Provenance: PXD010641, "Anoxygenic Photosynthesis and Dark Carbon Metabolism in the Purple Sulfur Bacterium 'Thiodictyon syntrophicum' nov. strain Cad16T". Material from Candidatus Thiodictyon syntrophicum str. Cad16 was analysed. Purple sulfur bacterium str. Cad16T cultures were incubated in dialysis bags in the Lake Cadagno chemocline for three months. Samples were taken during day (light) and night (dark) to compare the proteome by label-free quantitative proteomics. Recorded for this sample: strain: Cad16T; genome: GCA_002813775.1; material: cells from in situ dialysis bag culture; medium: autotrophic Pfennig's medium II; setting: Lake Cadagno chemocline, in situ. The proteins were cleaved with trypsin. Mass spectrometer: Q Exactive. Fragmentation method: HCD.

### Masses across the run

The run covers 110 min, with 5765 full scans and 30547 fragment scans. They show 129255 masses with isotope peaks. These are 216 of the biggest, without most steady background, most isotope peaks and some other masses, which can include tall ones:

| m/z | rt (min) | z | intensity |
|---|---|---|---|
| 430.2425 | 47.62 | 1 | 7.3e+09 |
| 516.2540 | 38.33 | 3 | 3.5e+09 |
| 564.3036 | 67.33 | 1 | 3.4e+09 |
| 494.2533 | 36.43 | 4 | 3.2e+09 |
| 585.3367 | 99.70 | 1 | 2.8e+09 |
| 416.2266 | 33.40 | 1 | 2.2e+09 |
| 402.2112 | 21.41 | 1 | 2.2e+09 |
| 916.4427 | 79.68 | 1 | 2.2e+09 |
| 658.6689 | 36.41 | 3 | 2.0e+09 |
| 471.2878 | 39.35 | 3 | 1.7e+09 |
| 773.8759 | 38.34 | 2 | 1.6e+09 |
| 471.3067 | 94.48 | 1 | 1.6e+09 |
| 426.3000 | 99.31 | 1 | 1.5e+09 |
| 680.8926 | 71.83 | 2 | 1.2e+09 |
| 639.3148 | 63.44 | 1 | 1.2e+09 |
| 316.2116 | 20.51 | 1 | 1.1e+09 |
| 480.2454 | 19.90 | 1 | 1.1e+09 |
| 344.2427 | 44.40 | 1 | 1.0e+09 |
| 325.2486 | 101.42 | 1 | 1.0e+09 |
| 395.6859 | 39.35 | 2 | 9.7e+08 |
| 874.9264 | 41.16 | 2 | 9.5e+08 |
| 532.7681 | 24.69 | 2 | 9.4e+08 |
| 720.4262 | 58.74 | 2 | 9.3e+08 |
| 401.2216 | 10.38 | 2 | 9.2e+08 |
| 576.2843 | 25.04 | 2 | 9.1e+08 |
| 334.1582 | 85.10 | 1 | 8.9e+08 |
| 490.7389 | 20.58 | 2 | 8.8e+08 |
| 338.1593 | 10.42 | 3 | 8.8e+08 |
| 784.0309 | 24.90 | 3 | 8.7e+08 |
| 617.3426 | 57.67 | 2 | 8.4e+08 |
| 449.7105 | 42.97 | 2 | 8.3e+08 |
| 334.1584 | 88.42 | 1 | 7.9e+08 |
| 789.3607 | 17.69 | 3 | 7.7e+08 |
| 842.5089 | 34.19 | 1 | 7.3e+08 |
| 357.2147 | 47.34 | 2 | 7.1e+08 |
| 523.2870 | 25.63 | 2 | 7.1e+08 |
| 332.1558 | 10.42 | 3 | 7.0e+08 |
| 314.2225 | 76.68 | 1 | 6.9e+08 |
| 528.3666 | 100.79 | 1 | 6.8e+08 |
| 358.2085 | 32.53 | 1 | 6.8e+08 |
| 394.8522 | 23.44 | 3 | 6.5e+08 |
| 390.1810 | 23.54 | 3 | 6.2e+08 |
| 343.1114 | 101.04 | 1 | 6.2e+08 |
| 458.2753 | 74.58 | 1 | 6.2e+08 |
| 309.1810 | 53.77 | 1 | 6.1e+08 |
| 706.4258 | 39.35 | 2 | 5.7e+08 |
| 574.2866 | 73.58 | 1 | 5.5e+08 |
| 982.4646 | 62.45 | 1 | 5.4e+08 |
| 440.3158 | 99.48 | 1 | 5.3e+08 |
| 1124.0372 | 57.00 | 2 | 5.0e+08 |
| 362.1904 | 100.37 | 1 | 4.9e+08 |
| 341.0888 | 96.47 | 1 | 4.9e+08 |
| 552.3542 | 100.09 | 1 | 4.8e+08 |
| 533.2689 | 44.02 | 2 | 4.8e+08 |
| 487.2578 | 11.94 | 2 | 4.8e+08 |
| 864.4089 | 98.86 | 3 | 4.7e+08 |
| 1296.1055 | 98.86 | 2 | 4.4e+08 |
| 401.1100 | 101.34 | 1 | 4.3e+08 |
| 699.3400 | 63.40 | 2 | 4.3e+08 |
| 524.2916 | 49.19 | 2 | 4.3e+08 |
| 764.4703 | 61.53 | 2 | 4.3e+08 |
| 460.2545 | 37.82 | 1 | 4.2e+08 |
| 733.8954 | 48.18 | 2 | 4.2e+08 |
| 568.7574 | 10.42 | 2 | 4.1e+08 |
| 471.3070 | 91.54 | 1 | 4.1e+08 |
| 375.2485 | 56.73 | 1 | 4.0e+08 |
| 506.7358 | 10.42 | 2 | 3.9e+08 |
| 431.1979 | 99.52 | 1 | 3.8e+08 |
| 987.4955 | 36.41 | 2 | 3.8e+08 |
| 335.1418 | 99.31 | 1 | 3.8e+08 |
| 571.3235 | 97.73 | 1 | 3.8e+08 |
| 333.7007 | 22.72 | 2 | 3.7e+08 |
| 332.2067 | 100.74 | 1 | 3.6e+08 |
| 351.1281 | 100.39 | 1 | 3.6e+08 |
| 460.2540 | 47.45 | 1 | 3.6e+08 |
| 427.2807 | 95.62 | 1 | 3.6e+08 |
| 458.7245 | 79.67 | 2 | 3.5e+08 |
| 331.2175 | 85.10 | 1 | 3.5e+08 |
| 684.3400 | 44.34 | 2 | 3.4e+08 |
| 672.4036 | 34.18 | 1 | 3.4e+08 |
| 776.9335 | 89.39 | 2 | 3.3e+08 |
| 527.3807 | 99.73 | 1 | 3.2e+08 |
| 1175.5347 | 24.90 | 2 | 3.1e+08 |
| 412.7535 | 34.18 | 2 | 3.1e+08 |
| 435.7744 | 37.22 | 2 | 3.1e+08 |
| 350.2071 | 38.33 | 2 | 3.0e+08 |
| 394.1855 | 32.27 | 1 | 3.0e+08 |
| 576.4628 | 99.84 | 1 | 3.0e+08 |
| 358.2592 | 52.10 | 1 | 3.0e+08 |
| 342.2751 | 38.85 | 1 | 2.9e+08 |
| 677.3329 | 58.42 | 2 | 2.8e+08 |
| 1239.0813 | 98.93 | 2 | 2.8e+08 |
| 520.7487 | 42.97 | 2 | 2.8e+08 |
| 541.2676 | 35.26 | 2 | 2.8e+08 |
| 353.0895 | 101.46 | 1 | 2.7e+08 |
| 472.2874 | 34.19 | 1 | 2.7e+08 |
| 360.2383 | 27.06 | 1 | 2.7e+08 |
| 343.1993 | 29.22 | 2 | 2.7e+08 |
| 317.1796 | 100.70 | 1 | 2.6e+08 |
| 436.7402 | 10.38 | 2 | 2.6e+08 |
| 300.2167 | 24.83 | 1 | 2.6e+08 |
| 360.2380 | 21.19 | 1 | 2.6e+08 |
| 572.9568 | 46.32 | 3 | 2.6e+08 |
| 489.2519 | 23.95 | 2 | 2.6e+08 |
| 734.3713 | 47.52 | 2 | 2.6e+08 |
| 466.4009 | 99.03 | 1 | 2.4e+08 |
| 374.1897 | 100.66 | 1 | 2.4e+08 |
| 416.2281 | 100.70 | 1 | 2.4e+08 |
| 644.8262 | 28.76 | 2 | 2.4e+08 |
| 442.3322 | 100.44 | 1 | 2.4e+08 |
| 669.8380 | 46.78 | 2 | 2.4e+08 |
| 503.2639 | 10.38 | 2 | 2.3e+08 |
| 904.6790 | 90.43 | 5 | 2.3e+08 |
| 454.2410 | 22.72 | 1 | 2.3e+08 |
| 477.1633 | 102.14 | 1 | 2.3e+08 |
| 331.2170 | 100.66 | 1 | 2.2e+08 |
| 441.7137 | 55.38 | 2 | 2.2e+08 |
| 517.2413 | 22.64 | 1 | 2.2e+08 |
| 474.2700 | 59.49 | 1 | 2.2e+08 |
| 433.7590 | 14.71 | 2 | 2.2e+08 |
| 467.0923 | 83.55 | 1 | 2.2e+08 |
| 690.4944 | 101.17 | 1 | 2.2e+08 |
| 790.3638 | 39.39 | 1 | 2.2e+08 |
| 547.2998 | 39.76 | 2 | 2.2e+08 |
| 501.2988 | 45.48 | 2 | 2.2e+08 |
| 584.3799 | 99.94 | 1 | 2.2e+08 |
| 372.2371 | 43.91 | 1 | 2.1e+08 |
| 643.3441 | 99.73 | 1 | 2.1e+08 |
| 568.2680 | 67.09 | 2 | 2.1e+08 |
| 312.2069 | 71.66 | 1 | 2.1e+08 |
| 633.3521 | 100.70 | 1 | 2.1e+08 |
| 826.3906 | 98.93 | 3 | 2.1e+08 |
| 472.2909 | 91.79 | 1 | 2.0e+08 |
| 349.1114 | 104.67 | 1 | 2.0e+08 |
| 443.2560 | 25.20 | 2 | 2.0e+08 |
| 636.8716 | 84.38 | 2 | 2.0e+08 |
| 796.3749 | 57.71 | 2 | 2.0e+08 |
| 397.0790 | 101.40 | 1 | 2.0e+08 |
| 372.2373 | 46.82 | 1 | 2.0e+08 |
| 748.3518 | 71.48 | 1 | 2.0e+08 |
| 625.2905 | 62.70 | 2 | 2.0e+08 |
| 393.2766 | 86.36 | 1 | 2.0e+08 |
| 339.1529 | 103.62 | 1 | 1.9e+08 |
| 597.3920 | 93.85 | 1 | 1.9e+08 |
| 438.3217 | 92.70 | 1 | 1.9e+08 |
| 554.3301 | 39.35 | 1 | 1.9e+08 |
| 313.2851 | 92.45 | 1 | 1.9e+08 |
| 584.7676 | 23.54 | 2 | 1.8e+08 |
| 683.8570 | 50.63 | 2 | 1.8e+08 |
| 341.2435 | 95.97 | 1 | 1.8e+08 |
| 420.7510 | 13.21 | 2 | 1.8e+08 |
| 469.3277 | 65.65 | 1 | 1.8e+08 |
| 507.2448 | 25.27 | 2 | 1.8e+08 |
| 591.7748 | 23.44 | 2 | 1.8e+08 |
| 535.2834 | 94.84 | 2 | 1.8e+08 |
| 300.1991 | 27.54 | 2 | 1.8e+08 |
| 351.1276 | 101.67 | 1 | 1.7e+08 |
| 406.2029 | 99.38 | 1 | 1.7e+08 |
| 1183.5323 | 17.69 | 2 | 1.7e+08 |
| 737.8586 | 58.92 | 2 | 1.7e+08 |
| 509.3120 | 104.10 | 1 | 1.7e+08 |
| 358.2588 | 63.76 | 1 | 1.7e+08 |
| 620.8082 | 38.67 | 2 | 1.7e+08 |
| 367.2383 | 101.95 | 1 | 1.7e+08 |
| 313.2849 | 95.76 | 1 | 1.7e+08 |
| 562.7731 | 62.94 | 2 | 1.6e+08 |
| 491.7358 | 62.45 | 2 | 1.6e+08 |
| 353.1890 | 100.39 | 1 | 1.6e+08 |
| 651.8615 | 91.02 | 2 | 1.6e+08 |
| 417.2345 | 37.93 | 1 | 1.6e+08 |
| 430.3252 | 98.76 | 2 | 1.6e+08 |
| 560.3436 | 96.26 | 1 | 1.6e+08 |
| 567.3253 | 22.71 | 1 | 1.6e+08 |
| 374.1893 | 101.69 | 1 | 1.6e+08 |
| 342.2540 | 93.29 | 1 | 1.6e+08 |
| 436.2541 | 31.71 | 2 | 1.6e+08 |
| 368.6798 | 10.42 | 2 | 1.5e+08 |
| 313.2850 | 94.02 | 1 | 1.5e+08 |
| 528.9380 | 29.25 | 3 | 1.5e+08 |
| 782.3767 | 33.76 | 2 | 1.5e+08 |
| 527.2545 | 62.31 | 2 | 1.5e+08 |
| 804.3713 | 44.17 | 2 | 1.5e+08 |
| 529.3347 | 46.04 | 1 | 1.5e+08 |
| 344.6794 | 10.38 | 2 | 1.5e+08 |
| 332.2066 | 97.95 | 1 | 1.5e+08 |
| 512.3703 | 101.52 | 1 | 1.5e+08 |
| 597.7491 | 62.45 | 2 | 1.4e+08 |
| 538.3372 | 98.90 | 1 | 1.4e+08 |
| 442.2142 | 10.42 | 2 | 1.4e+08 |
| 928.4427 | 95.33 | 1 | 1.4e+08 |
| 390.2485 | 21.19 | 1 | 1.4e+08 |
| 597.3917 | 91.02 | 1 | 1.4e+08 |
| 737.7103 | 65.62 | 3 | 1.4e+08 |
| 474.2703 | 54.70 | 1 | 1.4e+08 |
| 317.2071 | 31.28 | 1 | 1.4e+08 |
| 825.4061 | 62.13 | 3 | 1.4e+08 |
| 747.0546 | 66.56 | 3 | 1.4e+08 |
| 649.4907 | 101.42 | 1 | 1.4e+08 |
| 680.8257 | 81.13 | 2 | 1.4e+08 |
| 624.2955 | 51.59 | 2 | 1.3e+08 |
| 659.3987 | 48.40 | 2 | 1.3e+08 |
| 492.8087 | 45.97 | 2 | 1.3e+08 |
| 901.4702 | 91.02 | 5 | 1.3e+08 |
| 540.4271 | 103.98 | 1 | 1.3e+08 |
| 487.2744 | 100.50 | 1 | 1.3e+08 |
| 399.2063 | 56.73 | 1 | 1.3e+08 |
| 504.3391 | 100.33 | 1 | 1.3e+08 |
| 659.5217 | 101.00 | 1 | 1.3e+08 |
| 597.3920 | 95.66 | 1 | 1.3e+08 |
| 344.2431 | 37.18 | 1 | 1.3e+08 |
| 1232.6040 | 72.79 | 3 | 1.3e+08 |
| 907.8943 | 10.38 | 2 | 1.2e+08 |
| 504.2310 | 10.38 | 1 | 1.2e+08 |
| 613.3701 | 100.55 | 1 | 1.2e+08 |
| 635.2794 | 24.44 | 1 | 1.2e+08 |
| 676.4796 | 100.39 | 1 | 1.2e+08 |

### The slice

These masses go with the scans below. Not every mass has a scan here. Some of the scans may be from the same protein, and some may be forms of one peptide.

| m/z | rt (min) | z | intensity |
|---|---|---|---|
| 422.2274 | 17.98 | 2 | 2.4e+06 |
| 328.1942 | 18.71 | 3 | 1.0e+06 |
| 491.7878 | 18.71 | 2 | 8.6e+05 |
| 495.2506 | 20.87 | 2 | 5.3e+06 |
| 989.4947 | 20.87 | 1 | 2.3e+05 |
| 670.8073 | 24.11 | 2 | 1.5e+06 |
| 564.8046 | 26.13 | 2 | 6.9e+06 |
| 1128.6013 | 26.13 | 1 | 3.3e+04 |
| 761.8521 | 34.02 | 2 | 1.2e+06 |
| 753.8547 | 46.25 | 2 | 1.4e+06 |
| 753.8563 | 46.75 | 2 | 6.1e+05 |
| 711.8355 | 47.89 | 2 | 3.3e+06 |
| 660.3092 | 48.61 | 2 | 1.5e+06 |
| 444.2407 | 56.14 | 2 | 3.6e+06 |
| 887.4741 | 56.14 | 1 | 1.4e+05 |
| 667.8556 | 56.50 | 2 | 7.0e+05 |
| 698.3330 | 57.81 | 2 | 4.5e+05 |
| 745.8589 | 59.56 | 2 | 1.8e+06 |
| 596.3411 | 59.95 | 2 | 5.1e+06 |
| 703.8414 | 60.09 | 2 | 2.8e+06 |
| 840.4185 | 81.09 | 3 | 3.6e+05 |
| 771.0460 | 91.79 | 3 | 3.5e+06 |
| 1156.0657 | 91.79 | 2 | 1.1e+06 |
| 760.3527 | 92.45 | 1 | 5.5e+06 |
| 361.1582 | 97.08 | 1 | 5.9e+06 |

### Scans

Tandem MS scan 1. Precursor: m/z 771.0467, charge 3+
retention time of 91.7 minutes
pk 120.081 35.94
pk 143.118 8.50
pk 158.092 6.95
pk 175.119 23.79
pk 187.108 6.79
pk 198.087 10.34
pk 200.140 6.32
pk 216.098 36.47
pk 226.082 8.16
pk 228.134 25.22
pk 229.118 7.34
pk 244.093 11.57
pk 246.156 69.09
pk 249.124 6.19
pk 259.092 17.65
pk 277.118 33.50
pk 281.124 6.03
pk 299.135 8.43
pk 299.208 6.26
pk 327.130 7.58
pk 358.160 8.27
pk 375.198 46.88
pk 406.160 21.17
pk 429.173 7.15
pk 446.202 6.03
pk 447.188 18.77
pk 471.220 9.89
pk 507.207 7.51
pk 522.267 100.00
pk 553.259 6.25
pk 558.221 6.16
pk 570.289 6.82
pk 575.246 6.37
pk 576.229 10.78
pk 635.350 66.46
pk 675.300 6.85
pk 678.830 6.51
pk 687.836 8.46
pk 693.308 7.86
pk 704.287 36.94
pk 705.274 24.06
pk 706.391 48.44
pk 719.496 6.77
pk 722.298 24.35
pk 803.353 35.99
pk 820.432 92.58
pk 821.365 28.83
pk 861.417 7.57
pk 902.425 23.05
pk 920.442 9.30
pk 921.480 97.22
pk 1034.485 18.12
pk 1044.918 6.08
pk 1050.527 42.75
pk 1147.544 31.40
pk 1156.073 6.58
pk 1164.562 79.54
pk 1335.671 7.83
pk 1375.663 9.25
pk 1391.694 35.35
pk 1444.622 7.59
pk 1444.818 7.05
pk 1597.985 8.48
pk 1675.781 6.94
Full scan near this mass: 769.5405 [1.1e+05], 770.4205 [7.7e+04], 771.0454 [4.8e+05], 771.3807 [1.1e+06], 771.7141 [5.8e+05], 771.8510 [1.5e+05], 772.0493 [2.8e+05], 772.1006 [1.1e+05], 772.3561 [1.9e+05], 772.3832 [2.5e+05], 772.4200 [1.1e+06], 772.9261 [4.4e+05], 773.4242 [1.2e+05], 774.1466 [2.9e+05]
Proposed peptides:
- QSTFEEVVGGLNETNALFEAR [secure, 99%]
Labelled peaks: y1 +R = 175.119, y2 +A = 246.156, y3 +E = 375.198, y4 +F = 522.267, y5 +L = 635.350, y6 +A = 706.391, y7 +N = 820.432, y8 +T = 921.480, y9 +E = 1050.527, y10 +N = 1164.562, y13 +GGL = 1391.694, b2 +QS = 216.098, b6 = 722.298, b7 +V = 821.365, b8 +V = 920.442, b10 +GG = 1034.485, y1-NH3 = 158.092, y13-NH3++ = 687.836, b2-H2O = 198.087, b3-H2O = 299.135, b4-H2O = 446.202, b4-NH3 = 447.188, b5-H2O = 575.246, b5-NH3 = 576.229, b6-H2O = 704.287, b6-NH3 = 705.274, b7-H2O = 803.353, b8-H2O = 902.425, internal-LN-CO = 200.140, internal-NE-H2O = 226.082, internal-LN = 228.134, internal-EV = 229.118, internal-NE = 244.093, internal-TF = 249.124, internal-EE = 259.092, internal-FE = 277.118, internal-EEV = 358.160, internal-FEE = 406.160, internal-TFEE = 507.207, immonium F = 120.081

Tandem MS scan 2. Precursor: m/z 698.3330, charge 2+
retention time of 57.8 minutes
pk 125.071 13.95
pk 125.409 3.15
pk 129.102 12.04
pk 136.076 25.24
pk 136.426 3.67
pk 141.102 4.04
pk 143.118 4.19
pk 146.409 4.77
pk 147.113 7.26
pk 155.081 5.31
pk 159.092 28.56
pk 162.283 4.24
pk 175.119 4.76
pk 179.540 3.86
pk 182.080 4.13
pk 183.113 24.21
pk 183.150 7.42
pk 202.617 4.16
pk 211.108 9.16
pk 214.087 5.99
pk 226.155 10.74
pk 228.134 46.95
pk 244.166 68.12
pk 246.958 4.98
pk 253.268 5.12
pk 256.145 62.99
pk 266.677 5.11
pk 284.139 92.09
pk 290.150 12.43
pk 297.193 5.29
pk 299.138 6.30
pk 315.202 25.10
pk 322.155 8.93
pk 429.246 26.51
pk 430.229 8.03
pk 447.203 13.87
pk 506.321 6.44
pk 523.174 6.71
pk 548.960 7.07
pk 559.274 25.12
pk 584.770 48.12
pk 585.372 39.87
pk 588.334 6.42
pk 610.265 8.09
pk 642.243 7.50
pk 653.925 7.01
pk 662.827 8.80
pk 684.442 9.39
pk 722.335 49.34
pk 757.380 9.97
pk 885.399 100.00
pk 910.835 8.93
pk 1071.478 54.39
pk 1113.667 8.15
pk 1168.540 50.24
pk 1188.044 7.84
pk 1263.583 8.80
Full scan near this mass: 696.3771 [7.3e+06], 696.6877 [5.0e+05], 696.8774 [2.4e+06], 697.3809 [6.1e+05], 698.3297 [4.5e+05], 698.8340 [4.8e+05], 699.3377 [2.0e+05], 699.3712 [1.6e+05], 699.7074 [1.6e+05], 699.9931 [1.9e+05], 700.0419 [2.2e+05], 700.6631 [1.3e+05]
Proposed peptides:
- INPWYYEDAPK [secure, 99%]
Labelled peaks: y1 +K = 147.113, y2 +P = 244.166, y3 +A = 315.202, y4 +D = 430.229, y5 +E = 559.274, y6 +Y = 722.335, y7 +Y = 885.399, y8 +W = 1071.478, y9 +P = 1168.540, y9++ = 584.770, b2 +IN = 228.134, y1-H2O = 129.102, y2-H2O = 226.155, b2-NH3 = 211.108, a3 = 297.193, internal-PW-CO = 256.145, internal-PW = 284.139, internal-PWY = 447.203, internal-PWYY = 610.265, immonium Y = 136.076, immonium W = 159.092

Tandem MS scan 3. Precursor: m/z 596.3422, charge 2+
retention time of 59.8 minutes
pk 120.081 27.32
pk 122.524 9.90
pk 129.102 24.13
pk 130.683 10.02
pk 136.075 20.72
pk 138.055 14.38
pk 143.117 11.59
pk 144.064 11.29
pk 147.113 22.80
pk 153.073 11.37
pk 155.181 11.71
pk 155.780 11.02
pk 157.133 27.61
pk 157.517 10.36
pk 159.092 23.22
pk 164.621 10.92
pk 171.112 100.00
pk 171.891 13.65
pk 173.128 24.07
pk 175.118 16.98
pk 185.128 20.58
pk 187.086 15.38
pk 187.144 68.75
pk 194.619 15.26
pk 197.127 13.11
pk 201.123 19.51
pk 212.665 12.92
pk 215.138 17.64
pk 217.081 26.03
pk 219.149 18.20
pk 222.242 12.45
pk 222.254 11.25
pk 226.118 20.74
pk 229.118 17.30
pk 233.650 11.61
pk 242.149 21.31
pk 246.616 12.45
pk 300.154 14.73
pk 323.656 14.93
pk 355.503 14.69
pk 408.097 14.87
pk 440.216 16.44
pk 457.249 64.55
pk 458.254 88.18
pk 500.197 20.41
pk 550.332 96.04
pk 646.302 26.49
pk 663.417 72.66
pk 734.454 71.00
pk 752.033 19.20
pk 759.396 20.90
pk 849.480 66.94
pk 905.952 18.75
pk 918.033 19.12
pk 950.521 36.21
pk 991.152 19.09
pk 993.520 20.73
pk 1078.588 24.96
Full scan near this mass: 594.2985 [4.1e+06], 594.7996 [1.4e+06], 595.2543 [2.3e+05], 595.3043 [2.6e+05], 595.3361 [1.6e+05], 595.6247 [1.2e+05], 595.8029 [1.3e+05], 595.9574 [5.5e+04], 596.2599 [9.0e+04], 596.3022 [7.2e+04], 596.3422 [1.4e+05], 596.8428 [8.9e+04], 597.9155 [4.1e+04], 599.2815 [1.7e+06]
Proposed peptides:
- LGATDAIIVYR [secure, 99%]
Labelled peaks: y1 +R = 175.118, y4 +IVY = 550.332, y5 +I = 663.417, y6 +A = 734.454, y7 +D = 849.480, y8 +T = 950.521, y10 +GA = 1078.588, b2 +LG = 171.112, b3 +A = 242.149, b5-H2O = 440.216, a2 = 143.117, internal-DAI = 300.154, immonium Y = 136.075

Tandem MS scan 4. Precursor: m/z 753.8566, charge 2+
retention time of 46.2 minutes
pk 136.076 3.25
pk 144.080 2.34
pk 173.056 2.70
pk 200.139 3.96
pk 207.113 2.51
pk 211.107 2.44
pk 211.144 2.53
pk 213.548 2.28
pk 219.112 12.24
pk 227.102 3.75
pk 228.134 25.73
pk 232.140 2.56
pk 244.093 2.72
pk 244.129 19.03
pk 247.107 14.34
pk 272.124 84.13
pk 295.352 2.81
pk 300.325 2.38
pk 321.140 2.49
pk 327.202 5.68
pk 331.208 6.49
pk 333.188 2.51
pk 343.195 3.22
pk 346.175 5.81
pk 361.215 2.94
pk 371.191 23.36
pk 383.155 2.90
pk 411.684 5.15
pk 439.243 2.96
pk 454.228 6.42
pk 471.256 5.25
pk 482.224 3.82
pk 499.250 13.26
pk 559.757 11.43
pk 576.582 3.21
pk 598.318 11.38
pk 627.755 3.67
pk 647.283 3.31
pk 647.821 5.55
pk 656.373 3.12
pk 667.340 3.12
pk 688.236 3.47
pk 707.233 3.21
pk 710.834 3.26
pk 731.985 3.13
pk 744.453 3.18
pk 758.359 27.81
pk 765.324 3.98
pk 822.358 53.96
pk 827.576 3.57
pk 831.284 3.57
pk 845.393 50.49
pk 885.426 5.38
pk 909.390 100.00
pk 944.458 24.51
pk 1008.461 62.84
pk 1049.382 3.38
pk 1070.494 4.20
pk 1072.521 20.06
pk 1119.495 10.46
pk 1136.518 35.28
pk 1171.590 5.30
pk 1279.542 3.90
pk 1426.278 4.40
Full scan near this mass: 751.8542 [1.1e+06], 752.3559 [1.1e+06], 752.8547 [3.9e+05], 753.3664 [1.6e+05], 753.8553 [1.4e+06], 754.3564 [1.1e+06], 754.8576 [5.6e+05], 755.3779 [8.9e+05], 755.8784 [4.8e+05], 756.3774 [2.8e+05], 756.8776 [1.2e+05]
Proposed peptides:
- DGVVQVSPNM(ox)MTGR [uncertain, 50%]
- DGVVQVSPNMM(ox)TGR [uncertain, 50%]
These differ only in where the modification sits.
Labelled peaks (first sequence): y2 +GR = 232.140, y3 +T = 333.188, y7 = 822.358, y7++ = 411.684, y8 +S = 909.390, y9 +V = 1008.461, y10 +Q = 1136.518, b2 +DG = 173.056, b3 +V = 272.124, b4 +V = 371.191, b5 +Q = 499.250, b6 +V = 598.318, y7-CH4SO = 758.359, y8-CH4SO = 845.393, y9-CH4SO = 944.458, y10-CH4SO = 1072.521, y10-NH3 = 1119.495, y10-H2O++ = 559.757, y11-CH4SO = 1171.590, b5-NH3 = 482.224, b7-H2O = 667.340, a3 = 244.129, a4 = 343.195, a5 = 471.256, internal-VQ-CO = 200.139, internal-VQ = 228.134, internal-VVQ = 327.202

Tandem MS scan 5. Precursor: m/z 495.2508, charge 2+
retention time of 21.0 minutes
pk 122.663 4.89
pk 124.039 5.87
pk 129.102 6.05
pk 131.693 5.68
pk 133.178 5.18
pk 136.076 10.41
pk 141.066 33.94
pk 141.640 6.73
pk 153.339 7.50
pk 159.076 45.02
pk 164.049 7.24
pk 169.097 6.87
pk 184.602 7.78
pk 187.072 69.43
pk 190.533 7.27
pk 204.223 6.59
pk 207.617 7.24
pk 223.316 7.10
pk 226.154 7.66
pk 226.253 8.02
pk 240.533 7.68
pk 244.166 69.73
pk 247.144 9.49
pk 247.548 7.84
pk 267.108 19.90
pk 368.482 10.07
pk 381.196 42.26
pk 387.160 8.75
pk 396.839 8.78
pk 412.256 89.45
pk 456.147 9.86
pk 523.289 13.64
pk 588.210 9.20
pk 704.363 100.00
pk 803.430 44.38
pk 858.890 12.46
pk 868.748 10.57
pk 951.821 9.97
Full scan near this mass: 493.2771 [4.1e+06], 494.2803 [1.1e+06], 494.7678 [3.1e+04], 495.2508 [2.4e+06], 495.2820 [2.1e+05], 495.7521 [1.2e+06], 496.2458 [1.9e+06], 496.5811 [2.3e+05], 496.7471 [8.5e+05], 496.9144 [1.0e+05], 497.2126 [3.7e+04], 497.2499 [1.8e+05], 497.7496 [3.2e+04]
Proposed peptides:
- GEVYEPAPK [secure, 99%]
Labelled peaks: y2 +PK = 244.166, y4 +PA = 412.256, y6 +YE = 704.363, y7 +V = 803.430, b2 +GE = 187.072, y1-H2O = 129.102, y2-H2O = 226.154, y5-H2O = 523.289, a2 = 159.076, internal-PA = 169.097, immonium Y = 136.076

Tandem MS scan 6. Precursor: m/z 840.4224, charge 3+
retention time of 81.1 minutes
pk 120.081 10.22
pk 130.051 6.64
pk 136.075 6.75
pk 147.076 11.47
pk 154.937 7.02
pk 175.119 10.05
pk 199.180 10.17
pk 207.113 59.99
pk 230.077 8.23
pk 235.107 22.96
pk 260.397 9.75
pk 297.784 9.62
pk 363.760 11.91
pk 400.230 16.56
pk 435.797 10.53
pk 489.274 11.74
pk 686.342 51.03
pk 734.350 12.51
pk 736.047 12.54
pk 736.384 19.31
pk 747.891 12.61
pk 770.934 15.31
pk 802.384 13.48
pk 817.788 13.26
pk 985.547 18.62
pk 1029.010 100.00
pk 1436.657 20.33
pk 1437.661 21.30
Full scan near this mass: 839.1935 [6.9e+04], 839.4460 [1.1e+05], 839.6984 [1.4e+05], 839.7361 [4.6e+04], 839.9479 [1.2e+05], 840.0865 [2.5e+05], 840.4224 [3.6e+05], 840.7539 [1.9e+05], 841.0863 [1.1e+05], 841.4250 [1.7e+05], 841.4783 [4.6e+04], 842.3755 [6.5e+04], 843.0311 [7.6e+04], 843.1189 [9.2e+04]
Proposed peptides:
- SFVGAPPAELIDYAYATSHQPGAR picked at isotope +1 [uncertain, 60%]
Labelled peaks: y1 +R = 175.119, y4 +PGA = 400.230, y13 = 1436.657, y19++ = 1029.010, b2 +SF = 235.107, a2 = 207.113, immonium F = 120.081, immonium Y = 136.075, y13 isotope = 1437.661

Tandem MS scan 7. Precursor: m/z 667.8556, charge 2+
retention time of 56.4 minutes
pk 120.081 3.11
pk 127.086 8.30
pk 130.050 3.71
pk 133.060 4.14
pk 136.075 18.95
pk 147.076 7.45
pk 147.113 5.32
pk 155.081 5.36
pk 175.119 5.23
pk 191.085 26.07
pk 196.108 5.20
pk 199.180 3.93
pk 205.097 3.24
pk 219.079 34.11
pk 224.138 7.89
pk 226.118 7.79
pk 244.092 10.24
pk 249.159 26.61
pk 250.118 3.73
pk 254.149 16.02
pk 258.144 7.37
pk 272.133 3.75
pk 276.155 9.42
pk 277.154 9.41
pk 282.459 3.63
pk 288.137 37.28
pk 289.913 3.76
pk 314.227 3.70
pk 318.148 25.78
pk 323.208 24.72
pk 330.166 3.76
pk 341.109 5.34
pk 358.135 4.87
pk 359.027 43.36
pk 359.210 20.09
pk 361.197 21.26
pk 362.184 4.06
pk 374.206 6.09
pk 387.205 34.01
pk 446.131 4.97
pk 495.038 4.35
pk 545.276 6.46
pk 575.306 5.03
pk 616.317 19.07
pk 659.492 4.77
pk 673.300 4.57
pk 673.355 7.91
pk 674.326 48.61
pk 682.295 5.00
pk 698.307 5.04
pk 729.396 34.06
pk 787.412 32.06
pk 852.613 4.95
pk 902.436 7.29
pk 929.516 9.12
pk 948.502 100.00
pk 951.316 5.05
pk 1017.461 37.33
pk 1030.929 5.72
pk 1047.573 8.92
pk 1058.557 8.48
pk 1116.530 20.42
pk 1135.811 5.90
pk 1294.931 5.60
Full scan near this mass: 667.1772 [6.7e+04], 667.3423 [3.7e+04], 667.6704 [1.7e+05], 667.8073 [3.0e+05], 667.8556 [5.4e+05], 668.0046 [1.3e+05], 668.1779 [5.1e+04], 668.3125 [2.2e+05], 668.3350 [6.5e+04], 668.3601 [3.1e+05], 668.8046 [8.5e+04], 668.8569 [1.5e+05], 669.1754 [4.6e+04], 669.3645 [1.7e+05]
Proposed peptides:
- YLESILAANGQR [favoured, 70%]
Labelled peaks: y1 +R = 175.119, y5 = 545.276, y6 +A = 616.317, y7 +L = 729.396, y9 +SI = 929.516, y10 +E = 1058.557, b2 +YL = 277.154, a2 = 249.159, immonium Y = 136.075

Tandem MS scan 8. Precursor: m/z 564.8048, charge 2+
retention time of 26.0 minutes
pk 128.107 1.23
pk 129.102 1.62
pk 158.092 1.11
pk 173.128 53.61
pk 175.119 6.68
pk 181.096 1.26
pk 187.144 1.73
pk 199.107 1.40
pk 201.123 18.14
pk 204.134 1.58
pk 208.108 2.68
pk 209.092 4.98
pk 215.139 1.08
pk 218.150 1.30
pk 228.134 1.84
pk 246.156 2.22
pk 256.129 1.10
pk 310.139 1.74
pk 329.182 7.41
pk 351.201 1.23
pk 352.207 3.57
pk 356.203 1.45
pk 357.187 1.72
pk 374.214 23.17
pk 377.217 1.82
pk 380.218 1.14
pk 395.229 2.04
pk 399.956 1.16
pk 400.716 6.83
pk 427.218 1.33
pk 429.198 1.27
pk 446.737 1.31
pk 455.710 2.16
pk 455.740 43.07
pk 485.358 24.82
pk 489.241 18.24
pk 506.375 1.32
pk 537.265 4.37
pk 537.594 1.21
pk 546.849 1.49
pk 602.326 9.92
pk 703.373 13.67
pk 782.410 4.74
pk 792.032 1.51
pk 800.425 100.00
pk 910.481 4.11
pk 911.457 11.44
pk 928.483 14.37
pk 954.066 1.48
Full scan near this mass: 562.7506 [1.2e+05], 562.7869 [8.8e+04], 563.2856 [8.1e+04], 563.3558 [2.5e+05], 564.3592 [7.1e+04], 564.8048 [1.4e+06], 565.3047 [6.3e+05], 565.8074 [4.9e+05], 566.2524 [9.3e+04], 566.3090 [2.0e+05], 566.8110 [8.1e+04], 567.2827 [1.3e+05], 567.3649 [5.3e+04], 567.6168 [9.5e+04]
Proposed peptides:
- TVQPTLDQAR [secure, 99%]
Labelled peaks: y1 +R = 175.119, y2 +A = 246.156, y3 +Q = 374.214, y4 +D = 489.241, y5 +L = 602.326, y6 +T = 703.373, y7 +P = 800.425, y7++ = 400.716, y8 +Q = 928.483, b2 +TV = 201.123, b3 +Q = 329.182, y1-NH3 = 158.092, y3-H2O = 356.203, y3-NH3 = 357.187, y7-H2O = 782.410, y8-H2O = 910.481, y8-NH3 = 911.457, y8-H2O++ = 455.740, a2 = 173.128, internal-PT-H2O = 181.096, internal-TL-CO = 187.144, internal-PT = 199.107, internal-TL = 215.139, internal-VQ = 228.134, internal-PTLD = 427.218

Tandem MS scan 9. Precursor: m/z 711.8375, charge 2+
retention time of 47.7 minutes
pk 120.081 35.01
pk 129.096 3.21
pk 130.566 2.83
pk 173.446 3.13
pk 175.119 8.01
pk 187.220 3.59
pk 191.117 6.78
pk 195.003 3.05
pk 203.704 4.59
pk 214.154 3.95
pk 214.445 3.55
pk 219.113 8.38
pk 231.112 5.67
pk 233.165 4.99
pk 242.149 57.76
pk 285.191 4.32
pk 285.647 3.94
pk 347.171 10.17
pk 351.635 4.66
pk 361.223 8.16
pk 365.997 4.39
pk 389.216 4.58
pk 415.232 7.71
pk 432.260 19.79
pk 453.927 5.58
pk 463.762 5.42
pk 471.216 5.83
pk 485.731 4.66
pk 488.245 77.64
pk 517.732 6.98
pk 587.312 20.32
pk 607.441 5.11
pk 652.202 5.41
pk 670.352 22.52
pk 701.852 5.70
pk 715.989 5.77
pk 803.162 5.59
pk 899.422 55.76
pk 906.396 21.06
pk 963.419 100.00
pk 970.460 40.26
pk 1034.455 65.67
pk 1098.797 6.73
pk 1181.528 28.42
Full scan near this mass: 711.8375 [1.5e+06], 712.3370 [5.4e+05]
Proposed peptides:
- AGIFAGGDM(ox)VPSER [secure, 99%]
Labelled peaks: y1 +R = 175.119, y4 +PSE = 488.245, y5 +V = 587.312, y8 +GDM(ox) = 906.396, y9 +G = 963.419, y10 +A = 1034.455, y10++ = 517.732, y11 +F = 1181.528, b3 +AGI = 242.149, b4 +F = 389.216, y4-NH3 = 471.216, y6-CH4SO = 670.352, y9-CH4SO = 899.422, y10-CH4SO = 970.460, y10-CH4SO++ = 485.731, a3 = 214.154, a4 = 361.223, internal-FA-CO = 191.117, internal-FA = 219.113, immonium F = 120.081

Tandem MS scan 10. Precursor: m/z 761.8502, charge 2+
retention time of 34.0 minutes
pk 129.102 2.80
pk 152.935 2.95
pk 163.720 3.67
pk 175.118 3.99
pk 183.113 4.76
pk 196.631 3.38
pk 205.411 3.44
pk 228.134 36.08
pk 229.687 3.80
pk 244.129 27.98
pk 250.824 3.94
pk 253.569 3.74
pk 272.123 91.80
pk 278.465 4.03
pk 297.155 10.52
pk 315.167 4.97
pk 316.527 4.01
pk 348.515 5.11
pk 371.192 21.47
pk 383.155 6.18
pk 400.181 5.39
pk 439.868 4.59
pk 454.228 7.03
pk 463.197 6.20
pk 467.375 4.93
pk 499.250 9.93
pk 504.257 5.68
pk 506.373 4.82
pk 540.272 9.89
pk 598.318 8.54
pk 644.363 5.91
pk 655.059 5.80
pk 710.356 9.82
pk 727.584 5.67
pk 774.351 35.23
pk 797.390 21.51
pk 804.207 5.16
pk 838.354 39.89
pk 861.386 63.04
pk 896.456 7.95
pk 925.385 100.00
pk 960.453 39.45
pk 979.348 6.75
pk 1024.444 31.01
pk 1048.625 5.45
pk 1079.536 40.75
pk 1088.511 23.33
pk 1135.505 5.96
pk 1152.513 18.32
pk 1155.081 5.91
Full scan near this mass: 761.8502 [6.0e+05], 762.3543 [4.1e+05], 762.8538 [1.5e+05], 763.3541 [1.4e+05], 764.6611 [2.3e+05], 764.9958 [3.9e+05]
Proposed peptides:
- DGVVQVSPNM(ox)M(ox)TGR [secure, 99%]
Labelled peaks: y1 +R = 175.118, y7 = 838.354, y8 +S = 925.385, y8++ = 463.197, y9 +V = 1024.444, y10 +Q = 1152.513, b3 +DGV = 272.123, b4 +V = 371.192, b5 +Q = 499.250, b6 +V = 598.318, y7-CH4SO = 774.351, y8-CH4SO = 861.386, y9-CH4SO = 960.453, y10-CH4SO = 1088.511, a3 = 244.129, internal-VQ = 228.134, internal-QVS-H2O = 297.155, internal-QVS = 315.167

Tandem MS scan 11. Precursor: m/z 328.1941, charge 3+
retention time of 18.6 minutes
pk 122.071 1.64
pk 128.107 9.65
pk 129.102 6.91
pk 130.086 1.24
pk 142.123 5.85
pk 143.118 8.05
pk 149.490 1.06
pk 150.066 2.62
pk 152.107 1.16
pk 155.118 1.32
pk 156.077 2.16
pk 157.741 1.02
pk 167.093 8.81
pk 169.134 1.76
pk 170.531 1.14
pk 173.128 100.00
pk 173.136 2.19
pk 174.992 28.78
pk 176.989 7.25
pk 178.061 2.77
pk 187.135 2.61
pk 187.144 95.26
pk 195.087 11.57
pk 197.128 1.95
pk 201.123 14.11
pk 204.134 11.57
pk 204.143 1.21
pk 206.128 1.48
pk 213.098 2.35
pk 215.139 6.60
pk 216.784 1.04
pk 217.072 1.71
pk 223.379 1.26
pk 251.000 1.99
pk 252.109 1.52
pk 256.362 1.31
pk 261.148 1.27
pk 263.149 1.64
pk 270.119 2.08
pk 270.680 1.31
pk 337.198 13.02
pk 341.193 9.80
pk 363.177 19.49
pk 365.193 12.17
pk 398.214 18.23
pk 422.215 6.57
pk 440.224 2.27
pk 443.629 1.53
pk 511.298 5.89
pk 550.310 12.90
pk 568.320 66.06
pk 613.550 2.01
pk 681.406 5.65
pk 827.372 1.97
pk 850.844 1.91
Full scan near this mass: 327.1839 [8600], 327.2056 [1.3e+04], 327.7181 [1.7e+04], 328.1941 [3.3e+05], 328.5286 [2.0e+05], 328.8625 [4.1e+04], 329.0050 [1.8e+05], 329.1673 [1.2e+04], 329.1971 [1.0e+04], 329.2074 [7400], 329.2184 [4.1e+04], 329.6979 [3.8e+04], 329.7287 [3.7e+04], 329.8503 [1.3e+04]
Proposed peptides:
- TVTIGIGHGK [secure, 99%]
Labelled peaks: y2 +GK = 204.134, y3 +H = 341.193, y4 +G = 398.214, y5 +I = 511.298, y6 +G = 568.320, y7 +I = 681.406, b2 +TV = 201.123, y1-H2O = 129.102, y1-NH3 = 130.086, a2 = 173.128, internal-GH-CO = 167.093, internal-TI-CO = 187.144, internal-GH = 195.087, internal-TI-H2O = 197.128, internal-TI = 215.139, internal-GHG = 252.109, internal-GIGH = 365.193

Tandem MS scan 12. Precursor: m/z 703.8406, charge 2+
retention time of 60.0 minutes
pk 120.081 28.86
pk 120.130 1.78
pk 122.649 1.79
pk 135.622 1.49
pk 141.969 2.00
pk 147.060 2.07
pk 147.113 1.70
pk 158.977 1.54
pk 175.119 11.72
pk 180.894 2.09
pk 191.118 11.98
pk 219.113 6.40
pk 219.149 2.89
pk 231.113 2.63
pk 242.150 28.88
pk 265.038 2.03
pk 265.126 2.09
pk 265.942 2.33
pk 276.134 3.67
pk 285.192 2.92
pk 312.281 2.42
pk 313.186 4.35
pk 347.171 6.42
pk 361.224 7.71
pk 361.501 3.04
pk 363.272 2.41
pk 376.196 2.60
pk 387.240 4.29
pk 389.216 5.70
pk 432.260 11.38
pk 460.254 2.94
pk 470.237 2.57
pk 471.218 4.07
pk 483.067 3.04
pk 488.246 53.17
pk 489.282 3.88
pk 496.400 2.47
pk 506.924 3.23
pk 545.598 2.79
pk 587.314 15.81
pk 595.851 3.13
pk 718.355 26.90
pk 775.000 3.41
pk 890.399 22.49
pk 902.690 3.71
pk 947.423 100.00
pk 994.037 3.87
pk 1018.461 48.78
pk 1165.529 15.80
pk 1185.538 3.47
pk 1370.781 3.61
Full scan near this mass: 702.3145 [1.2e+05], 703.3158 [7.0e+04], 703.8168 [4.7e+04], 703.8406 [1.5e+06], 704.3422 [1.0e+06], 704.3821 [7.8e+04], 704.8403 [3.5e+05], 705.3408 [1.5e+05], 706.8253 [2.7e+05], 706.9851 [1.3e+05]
Against scan 9, the neutral mass is about 15.99 Da lighter. Recurring here: that scan's b3, b4, y1, y4 and y5. Moved by the same mass: that scan's y8 to 890.399, y9 to 947.423, y10 to 1018.461, y11 to 1165.529.
Proposed peptides:
- AGIFAGGDMVPSER [secure, 99%]
Labelled peaks: y1 +R = 175.119, y4 +PSE = 488.246, y5 +V = 587.314, y6 +M = 718.355, y8 +GD = 890.399, y9 +G = 947.423, y10 +A = 1018.461, y11 +F = 1165.529, b3 +AGI = 242.150, b4 +F = 389.216, b5 +A = 460.254, y4-H2O = 470.237, y4-NH3 = 471.218, a4 = 361.224, a5 = 432.260, internal-FA-CO = 191.118, internal-FA = 219.113, internal-FAG = 276.134, immonium F = 120.081

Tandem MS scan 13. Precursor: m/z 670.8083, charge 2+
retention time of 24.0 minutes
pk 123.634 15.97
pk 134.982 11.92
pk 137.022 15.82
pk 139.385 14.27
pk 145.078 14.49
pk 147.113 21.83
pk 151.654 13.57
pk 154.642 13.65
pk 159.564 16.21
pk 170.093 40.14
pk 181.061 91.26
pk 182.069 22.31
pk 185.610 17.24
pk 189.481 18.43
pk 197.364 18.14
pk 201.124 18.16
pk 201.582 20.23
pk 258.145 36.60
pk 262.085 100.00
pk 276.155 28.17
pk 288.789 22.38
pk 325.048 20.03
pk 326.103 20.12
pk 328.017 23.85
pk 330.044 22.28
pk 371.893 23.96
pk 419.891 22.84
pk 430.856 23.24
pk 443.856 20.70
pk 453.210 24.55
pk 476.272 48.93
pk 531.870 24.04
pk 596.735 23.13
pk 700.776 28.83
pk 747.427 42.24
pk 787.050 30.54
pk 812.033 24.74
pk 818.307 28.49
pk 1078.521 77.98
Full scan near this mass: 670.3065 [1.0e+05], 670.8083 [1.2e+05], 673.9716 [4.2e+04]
Proposed peptides:
- NM(ox)SDEGTLTVEK picked at isotope +1 [probable, 85%]
Labelled peaks: y1 +K = 147.113, y2 +E = 276.155, y4 +TV = 476.272, y7 +GTL = 747.427, y10 +SDE = 1078.521, b2 +NM(ox) = 262.085, y2-H2O = 258.145

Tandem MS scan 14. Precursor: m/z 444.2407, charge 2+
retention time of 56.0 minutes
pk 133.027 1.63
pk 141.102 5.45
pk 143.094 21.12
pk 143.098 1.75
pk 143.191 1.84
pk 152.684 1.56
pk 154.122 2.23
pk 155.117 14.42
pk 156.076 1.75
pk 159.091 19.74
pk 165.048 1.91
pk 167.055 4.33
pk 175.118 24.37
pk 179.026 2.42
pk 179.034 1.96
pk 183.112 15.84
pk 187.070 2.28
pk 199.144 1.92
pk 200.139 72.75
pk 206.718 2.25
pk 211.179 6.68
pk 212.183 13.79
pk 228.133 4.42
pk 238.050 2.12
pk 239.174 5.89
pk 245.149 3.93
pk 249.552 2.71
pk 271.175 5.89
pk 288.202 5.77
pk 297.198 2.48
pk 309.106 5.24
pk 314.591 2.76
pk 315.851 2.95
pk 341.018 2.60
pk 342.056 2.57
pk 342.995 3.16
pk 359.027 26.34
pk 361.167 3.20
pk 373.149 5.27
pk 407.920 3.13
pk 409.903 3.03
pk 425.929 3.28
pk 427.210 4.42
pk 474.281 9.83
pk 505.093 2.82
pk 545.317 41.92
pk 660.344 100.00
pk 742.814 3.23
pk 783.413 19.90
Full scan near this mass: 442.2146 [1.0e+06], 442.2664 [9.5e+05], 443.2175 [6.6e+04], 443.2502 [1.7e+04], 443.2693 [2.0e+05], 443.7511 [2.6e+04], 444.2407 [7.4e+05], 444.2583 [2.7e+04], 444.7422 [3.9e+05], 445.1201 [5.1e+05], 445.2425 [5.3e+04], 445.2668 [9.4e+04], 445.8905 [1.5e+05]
Proposed peptides:
- NIDAWLR [secure, 99%]
Labelled peaks: y1 +R = 175.118, y2 +L = 288.202, y3 +W = 474.281, y4 +A = 545.317, y5 +D = 660.344, b2 +NI = 228.133, y2-NH3 = 271.175, a2 = 200.139, internal-DA = 187.070, internal-DAW = 373.149, immonium W = 159.091

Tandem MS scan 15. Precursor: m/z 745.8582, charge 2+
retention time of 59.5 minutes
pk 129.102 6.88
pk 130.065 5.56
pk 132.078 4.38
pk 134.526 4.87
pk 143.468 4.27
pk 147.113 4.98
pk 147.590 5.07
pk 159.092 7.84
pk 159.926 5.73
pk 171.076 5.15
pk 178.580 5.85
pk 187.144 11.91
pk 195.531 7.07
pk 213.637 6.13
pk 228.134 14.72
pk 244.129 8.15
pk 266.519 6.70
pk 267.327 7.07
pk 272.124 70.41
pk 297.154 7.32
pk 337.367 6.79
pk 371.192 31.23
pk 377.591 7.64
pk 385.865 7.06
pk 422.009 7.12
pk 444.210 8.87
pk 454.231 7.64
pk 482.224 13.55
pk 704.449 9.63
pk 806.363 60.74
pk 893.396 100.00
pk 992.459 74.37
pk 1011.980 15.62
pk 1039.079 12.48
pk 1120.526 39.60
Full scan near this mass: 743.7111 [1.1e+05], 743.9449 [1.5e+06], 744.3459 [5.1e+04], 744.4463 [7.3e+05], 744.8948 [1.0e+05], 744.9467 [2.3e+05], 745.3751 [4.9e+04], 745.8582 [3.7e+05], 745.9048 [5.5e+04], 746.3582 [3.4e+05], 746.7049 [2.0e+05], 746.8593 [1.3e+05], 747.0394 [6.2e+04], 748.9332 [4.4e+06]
Compared with scan 10, the neutral mass is about 31.98 Da lighter. Recurring here: scan 10's b3 and b4. Moved by the same mass: that scan's y7 to 806.363, y8 to 893.396, y9 to 992.459, y10 to 1120.526.
Proposed peptides:
- DGVVQVSPNMMTGR [probable, 90%]
Labelled peaks: y7 = 806.363, y8 +S = 893.396, y9 +V = 992.459, y10 +Q = 1120.526, b3 +DGV = 272.124, b4 +V = 371.192, b5-NH3 = 482.224, a3 = 244.129, internal-VQ = 228.134

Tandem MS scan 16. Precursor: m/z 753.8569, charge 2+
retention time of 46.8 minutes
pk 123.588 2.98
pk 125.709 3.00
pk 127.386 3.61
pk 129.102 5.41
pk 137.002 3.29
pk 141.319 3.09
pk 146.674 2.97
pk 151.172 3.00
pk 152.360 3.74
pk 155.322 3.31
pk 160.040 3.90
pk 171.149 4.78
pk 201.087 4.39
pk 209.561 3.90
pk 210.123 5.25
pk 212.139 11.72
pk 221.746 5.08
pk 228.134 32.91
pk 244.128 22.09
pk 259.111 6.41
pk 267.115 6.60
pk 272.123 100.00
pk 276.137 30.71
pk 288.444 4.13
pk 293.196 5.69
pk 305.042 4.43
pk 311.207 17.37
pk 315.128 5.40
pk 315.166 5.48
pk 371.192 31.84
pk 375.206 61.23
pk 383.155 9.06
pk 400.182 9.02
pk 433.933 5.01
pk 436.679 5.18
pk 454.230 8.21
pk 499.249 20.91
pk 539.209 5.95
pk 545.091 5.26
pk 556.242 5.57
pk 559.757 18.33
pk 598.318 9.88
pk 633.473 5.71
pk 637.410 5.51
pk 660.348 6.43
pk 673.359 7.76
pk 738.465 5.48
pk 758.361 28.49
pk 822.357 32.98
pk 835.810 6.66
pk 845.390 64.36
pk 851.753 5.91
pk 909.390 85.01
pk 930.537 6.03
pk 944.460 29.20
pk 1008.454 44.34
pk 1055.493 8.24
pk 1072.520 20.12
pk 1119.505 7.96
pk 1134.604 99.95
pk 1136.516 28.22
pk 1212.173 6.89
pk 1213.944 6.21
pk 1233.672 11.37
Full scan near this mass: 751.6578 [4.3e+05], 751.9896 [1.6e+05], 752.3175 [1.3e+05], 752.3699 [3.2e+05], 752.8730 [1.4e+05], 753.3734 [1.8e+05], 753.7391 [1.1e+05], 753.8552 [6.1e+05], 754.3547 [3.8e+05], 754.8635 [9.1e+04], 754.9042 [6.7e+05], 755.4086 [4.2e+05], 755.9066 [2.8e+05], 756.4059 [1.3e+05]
Proposed peptides:
- DGVVQVSPNMM(ox)TGR [uncertain, 45%]
- DGVVQVSPNM(ox)MTGR [uncertain, 45%]
These differ only in where the modification sits.
Labelled peaks (first sequence): y7 = 822.357, y8 +S = 909.390, y9 +V = 1008.454, y10 +Q = 1136.516, b3 +DGV = 272.123, b4 +V = 371.192, b5 +Q = 499.249, b6 +V = 598.318, y7-CH4SO = 758.361, y8-CH4SO = 845.390, y9-CH4SO = 944.460, y10-CH4SO = 1072.520, y10-H2O++ = 559.757, a3 = 244.128, internal-QVS = 315.166

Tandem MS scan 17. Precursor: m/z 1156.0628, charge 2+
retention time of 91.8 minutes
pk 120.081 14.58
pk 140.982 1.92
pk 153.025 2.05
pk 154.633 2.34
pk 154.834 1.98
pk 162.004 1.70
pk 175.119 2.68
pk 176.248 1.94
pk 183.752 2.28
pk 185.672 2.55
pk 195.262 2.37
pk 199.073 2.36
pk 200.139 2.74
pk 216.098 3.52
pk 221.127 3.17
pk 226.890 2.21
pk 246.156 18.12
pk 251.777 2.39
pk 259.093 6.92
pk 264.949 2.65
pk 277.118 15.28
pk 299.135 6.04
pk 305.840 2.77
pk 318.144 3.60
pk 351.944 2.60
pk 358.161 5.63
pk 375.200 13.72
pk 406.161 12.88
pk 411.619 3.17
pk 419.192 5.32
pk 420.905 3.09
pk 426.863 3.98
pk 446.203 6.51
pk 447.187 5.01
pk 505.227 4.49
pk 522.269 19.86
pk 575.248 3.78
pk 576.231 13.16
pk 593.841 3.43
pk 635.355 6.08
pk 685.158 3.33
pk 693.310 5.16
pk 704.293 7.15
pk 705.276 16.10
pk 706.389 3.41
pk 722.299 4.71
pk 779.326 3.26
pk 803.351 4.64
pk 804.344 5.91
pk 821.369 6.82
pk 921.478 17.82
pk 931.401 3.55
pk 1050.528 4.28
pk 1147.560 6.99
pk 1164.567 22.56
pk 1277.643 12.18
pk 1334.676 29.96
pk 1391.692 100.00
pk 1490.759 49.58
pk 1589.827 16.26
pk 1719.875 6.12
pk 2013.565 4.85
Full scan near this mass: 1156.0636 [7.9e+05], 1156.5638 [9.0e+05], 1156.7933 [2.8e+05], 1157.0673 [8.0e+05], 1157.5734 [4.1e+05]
The same neutral mass as scan 1, in a different charge state and at about the same time. Recurring here: scan 1's y3, y4, y5, y6, y8, y9, y10 and y13.
Proposed peptides:
- QSTFEEVVGGLNETNALFEAR [secure, 99%]
Labelled peaks: y1 +R = 175.119, y2 +A = 246.156, y3 +E = 375.200, y4 +F = 522.269, y5 +L = 635.355, y6 +A = 706.389, y8 +TN = 921.478, y9 +E = 1050.528, y10 +N = 1164.567, y11 +L = 1277.643, y12 +G = 1334.676, y13 +G = 1391.692, y14 +V = 1490.759, y15 +V = 1589.827, b2 +QS = 216.098, b6 = 722.299, b7 +V = 821.369, b11 = 1147.560, b2-NH3 = 199.073, b3-H2O = 299.135, b4-H2O = 446.203, b4-NH3 = 447.187, b5-H2O = 575.248, b5-NH3 = 576.231, b6-H2O = 704.293, b6-NH3 = 705.276, b7-H2O = 803.351, b7-NH3 = 804.344, internal-EE = 259.093, internal-FE = 277.118, internal-EEV = 358.161, internal-FEE = 406.161, internal-FEEV = 505.227, immonium F = 120.081

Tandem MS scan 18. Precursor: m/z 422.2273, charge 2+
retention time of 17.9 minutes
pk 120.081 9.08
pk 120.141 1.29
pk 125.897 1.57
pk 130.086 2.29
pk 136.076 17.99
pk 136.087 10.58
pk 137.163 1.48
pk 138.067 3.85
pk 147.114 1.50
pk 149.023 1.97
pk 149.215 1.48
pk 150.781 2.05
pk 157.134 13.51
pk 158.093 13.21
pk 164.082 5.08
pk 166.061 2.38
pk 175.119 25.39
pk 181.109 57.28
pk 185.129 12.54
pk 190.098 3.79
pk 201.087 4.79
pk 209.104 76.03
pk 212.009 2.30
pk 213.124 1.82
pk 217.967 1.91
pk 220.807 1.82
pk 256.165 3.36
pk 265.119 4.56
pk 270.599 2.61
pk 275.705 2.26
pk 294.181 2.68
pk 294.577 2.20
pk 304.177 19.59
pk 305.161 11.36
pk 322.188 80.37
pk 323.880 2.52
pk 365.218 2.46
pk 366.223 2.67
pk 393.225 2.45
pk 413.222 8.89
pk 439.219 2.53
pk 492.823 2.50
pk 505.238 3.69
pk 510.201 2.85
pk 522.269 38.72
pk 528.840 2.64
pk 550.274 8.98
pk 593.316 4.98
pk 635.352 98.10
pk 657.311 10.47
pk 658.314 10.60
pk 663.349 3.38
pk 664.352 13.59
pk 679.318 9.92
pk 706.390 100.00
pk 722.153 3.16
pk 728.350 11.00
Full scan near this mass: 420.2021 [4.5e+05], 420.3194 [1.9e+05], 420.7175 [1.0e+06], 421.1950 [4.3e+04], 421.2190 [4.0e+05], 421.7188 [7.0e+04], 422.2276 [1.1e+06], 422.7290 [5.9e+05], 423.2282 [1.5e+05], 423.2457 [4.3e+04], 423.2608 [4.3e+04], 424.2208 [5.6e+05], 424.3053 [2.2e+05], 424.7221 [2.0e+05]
Proposed peptides:
- HALAEFR [secure, 99%]
Labelled peaks: y1 +R = 175.119, y5 = 635.352, y6 +A = 706.390, b2 +HA = 209.104, b3 +L = 322.188, b4 +A = 393.225, b5 +E = 522.269, y1-NH3 = 158.093, y2-NH3 = 305.161, y4-NH3 = 505.238, b3-H2O = 304.177, a2 = 181.109, precursor-H2O++ = 413.222, internal-AL-CO = 157.134, internal-AL = 185.129, internal-AE = 201.087, internal-ALA = 256.165, immonium F = 120.081

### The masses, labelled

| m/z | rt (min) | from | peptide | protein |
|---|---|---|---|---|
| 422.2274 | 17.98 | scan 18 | HALAEFR | Glutamate synthase (A0A2K8U5A5) |
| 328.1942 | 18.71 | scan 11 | TVTIGIGHGK | Glutamate synthase (A0A2K8U5A5) |
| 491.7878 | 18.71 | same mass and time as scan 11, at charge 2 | TVTIGIGHGK | Glutamate synthase (A0A2K8U5A5) |
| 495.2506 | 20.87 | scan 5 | GEVYEPAPK | Glutamate synthase (A0A2K8U5A5) |
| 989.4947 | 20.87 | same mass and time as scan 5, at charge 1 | GEVYEPAPK | Glutamate synthase (A0A2K8U5A5) |
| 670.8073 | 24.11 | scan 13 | NM(ox)SDEGTLTVEK picked at isotope +1 | Glutamate synthase (A0A2K8U5A5) |
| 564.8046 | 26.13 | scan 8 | TVQPTLDQAR | Glutamate synthase (A0A2K8U5A5) |
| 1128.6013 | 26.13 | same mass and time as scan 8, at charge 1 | TVQPTLDQAR | Glutamate synthase (A0A2K8U5A5) |
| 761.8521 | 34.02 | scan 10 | DGVVQVSPNM(ox)M(ox)TGR | Glutamate synthase (A0A2K8U5A5) |
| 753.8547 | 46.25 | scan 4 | DGVVQVSPNM(ox)MTGR (site uncertain) | Glutamate synthase (A0A2K8U5A5) |
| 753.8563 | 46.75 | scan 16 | DGVVQVSPNMM(ox)TGR (site uncertain) | Glutamate synthase (A0A2K8U5A5) |
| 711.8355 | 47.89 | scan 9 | AGIFAGGDM(ox)VPSER | Glutamate synthase (A0A2K8U5A5) |
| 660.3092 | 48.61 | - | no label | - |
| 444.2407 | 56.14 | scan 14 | NIDAWLR | Glutamate synthase (A0A2K8U5A5) |
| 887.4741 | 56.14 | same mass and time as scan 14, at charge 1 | NIDAWLR | Glutamate synthase (A0A2K8U5A5) |
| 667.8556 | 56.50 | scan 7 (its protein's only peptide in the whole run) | YLESILAANGQR (uncertain) | UDP-N-acetylmuramyl peptide synthase (A0A2K8U3T8), if the peptide is right (rests on one peptide) |
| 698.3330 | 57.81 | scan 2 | INPWYYEDAPK | Glutamate synthase (A0A2K8U5A5) |
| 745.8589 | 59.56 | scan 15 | DGVVQVSPNMMTGR | Glutamate synthase (A0A2K8U5A5) |
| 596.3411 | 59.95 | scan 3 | LGATDAIIVYR | Glutamate synthase (A0A2K8U5A5) |
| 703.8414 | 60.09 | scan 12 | AGIFAGGDMVPSER | Glutamate synthase (A0A2K8U5A5) |
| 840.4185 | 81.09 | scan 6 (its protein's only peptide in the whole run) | SFVGAPPAELIDYAYATSHQPGAR picked at isotope +1 (uncertain) | Alpha/beta hydrolase (A0A2K8UFL9), if the peptide is right (rests on one peptide) |
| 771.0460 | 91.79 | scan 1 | QSTFEEVVGGLNETNALFEAR | Glutamate synthase (A0A2K8U5A5) |
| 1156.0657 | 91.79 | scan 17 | QSTFEEVVGGLNETNALFEAR | Glutamate synthase (A0A2K8U5A5) |
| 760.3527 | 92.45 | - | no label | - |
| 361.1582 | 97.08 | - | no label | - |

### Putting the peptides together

- Scans 1, 2, 3, 4, 5, 8, 9, 10, 11, 12, 13, 14, 15, 16, 17 and 18: 11 peptides of Glutamate synthase (THSYN_07090, A0A2K8U5A5, Candidatus Thiodictyon). These scans cover residues 275-285, 316-327, 373-410, 415-437, 439-459 and 461-481 of its 542 residues.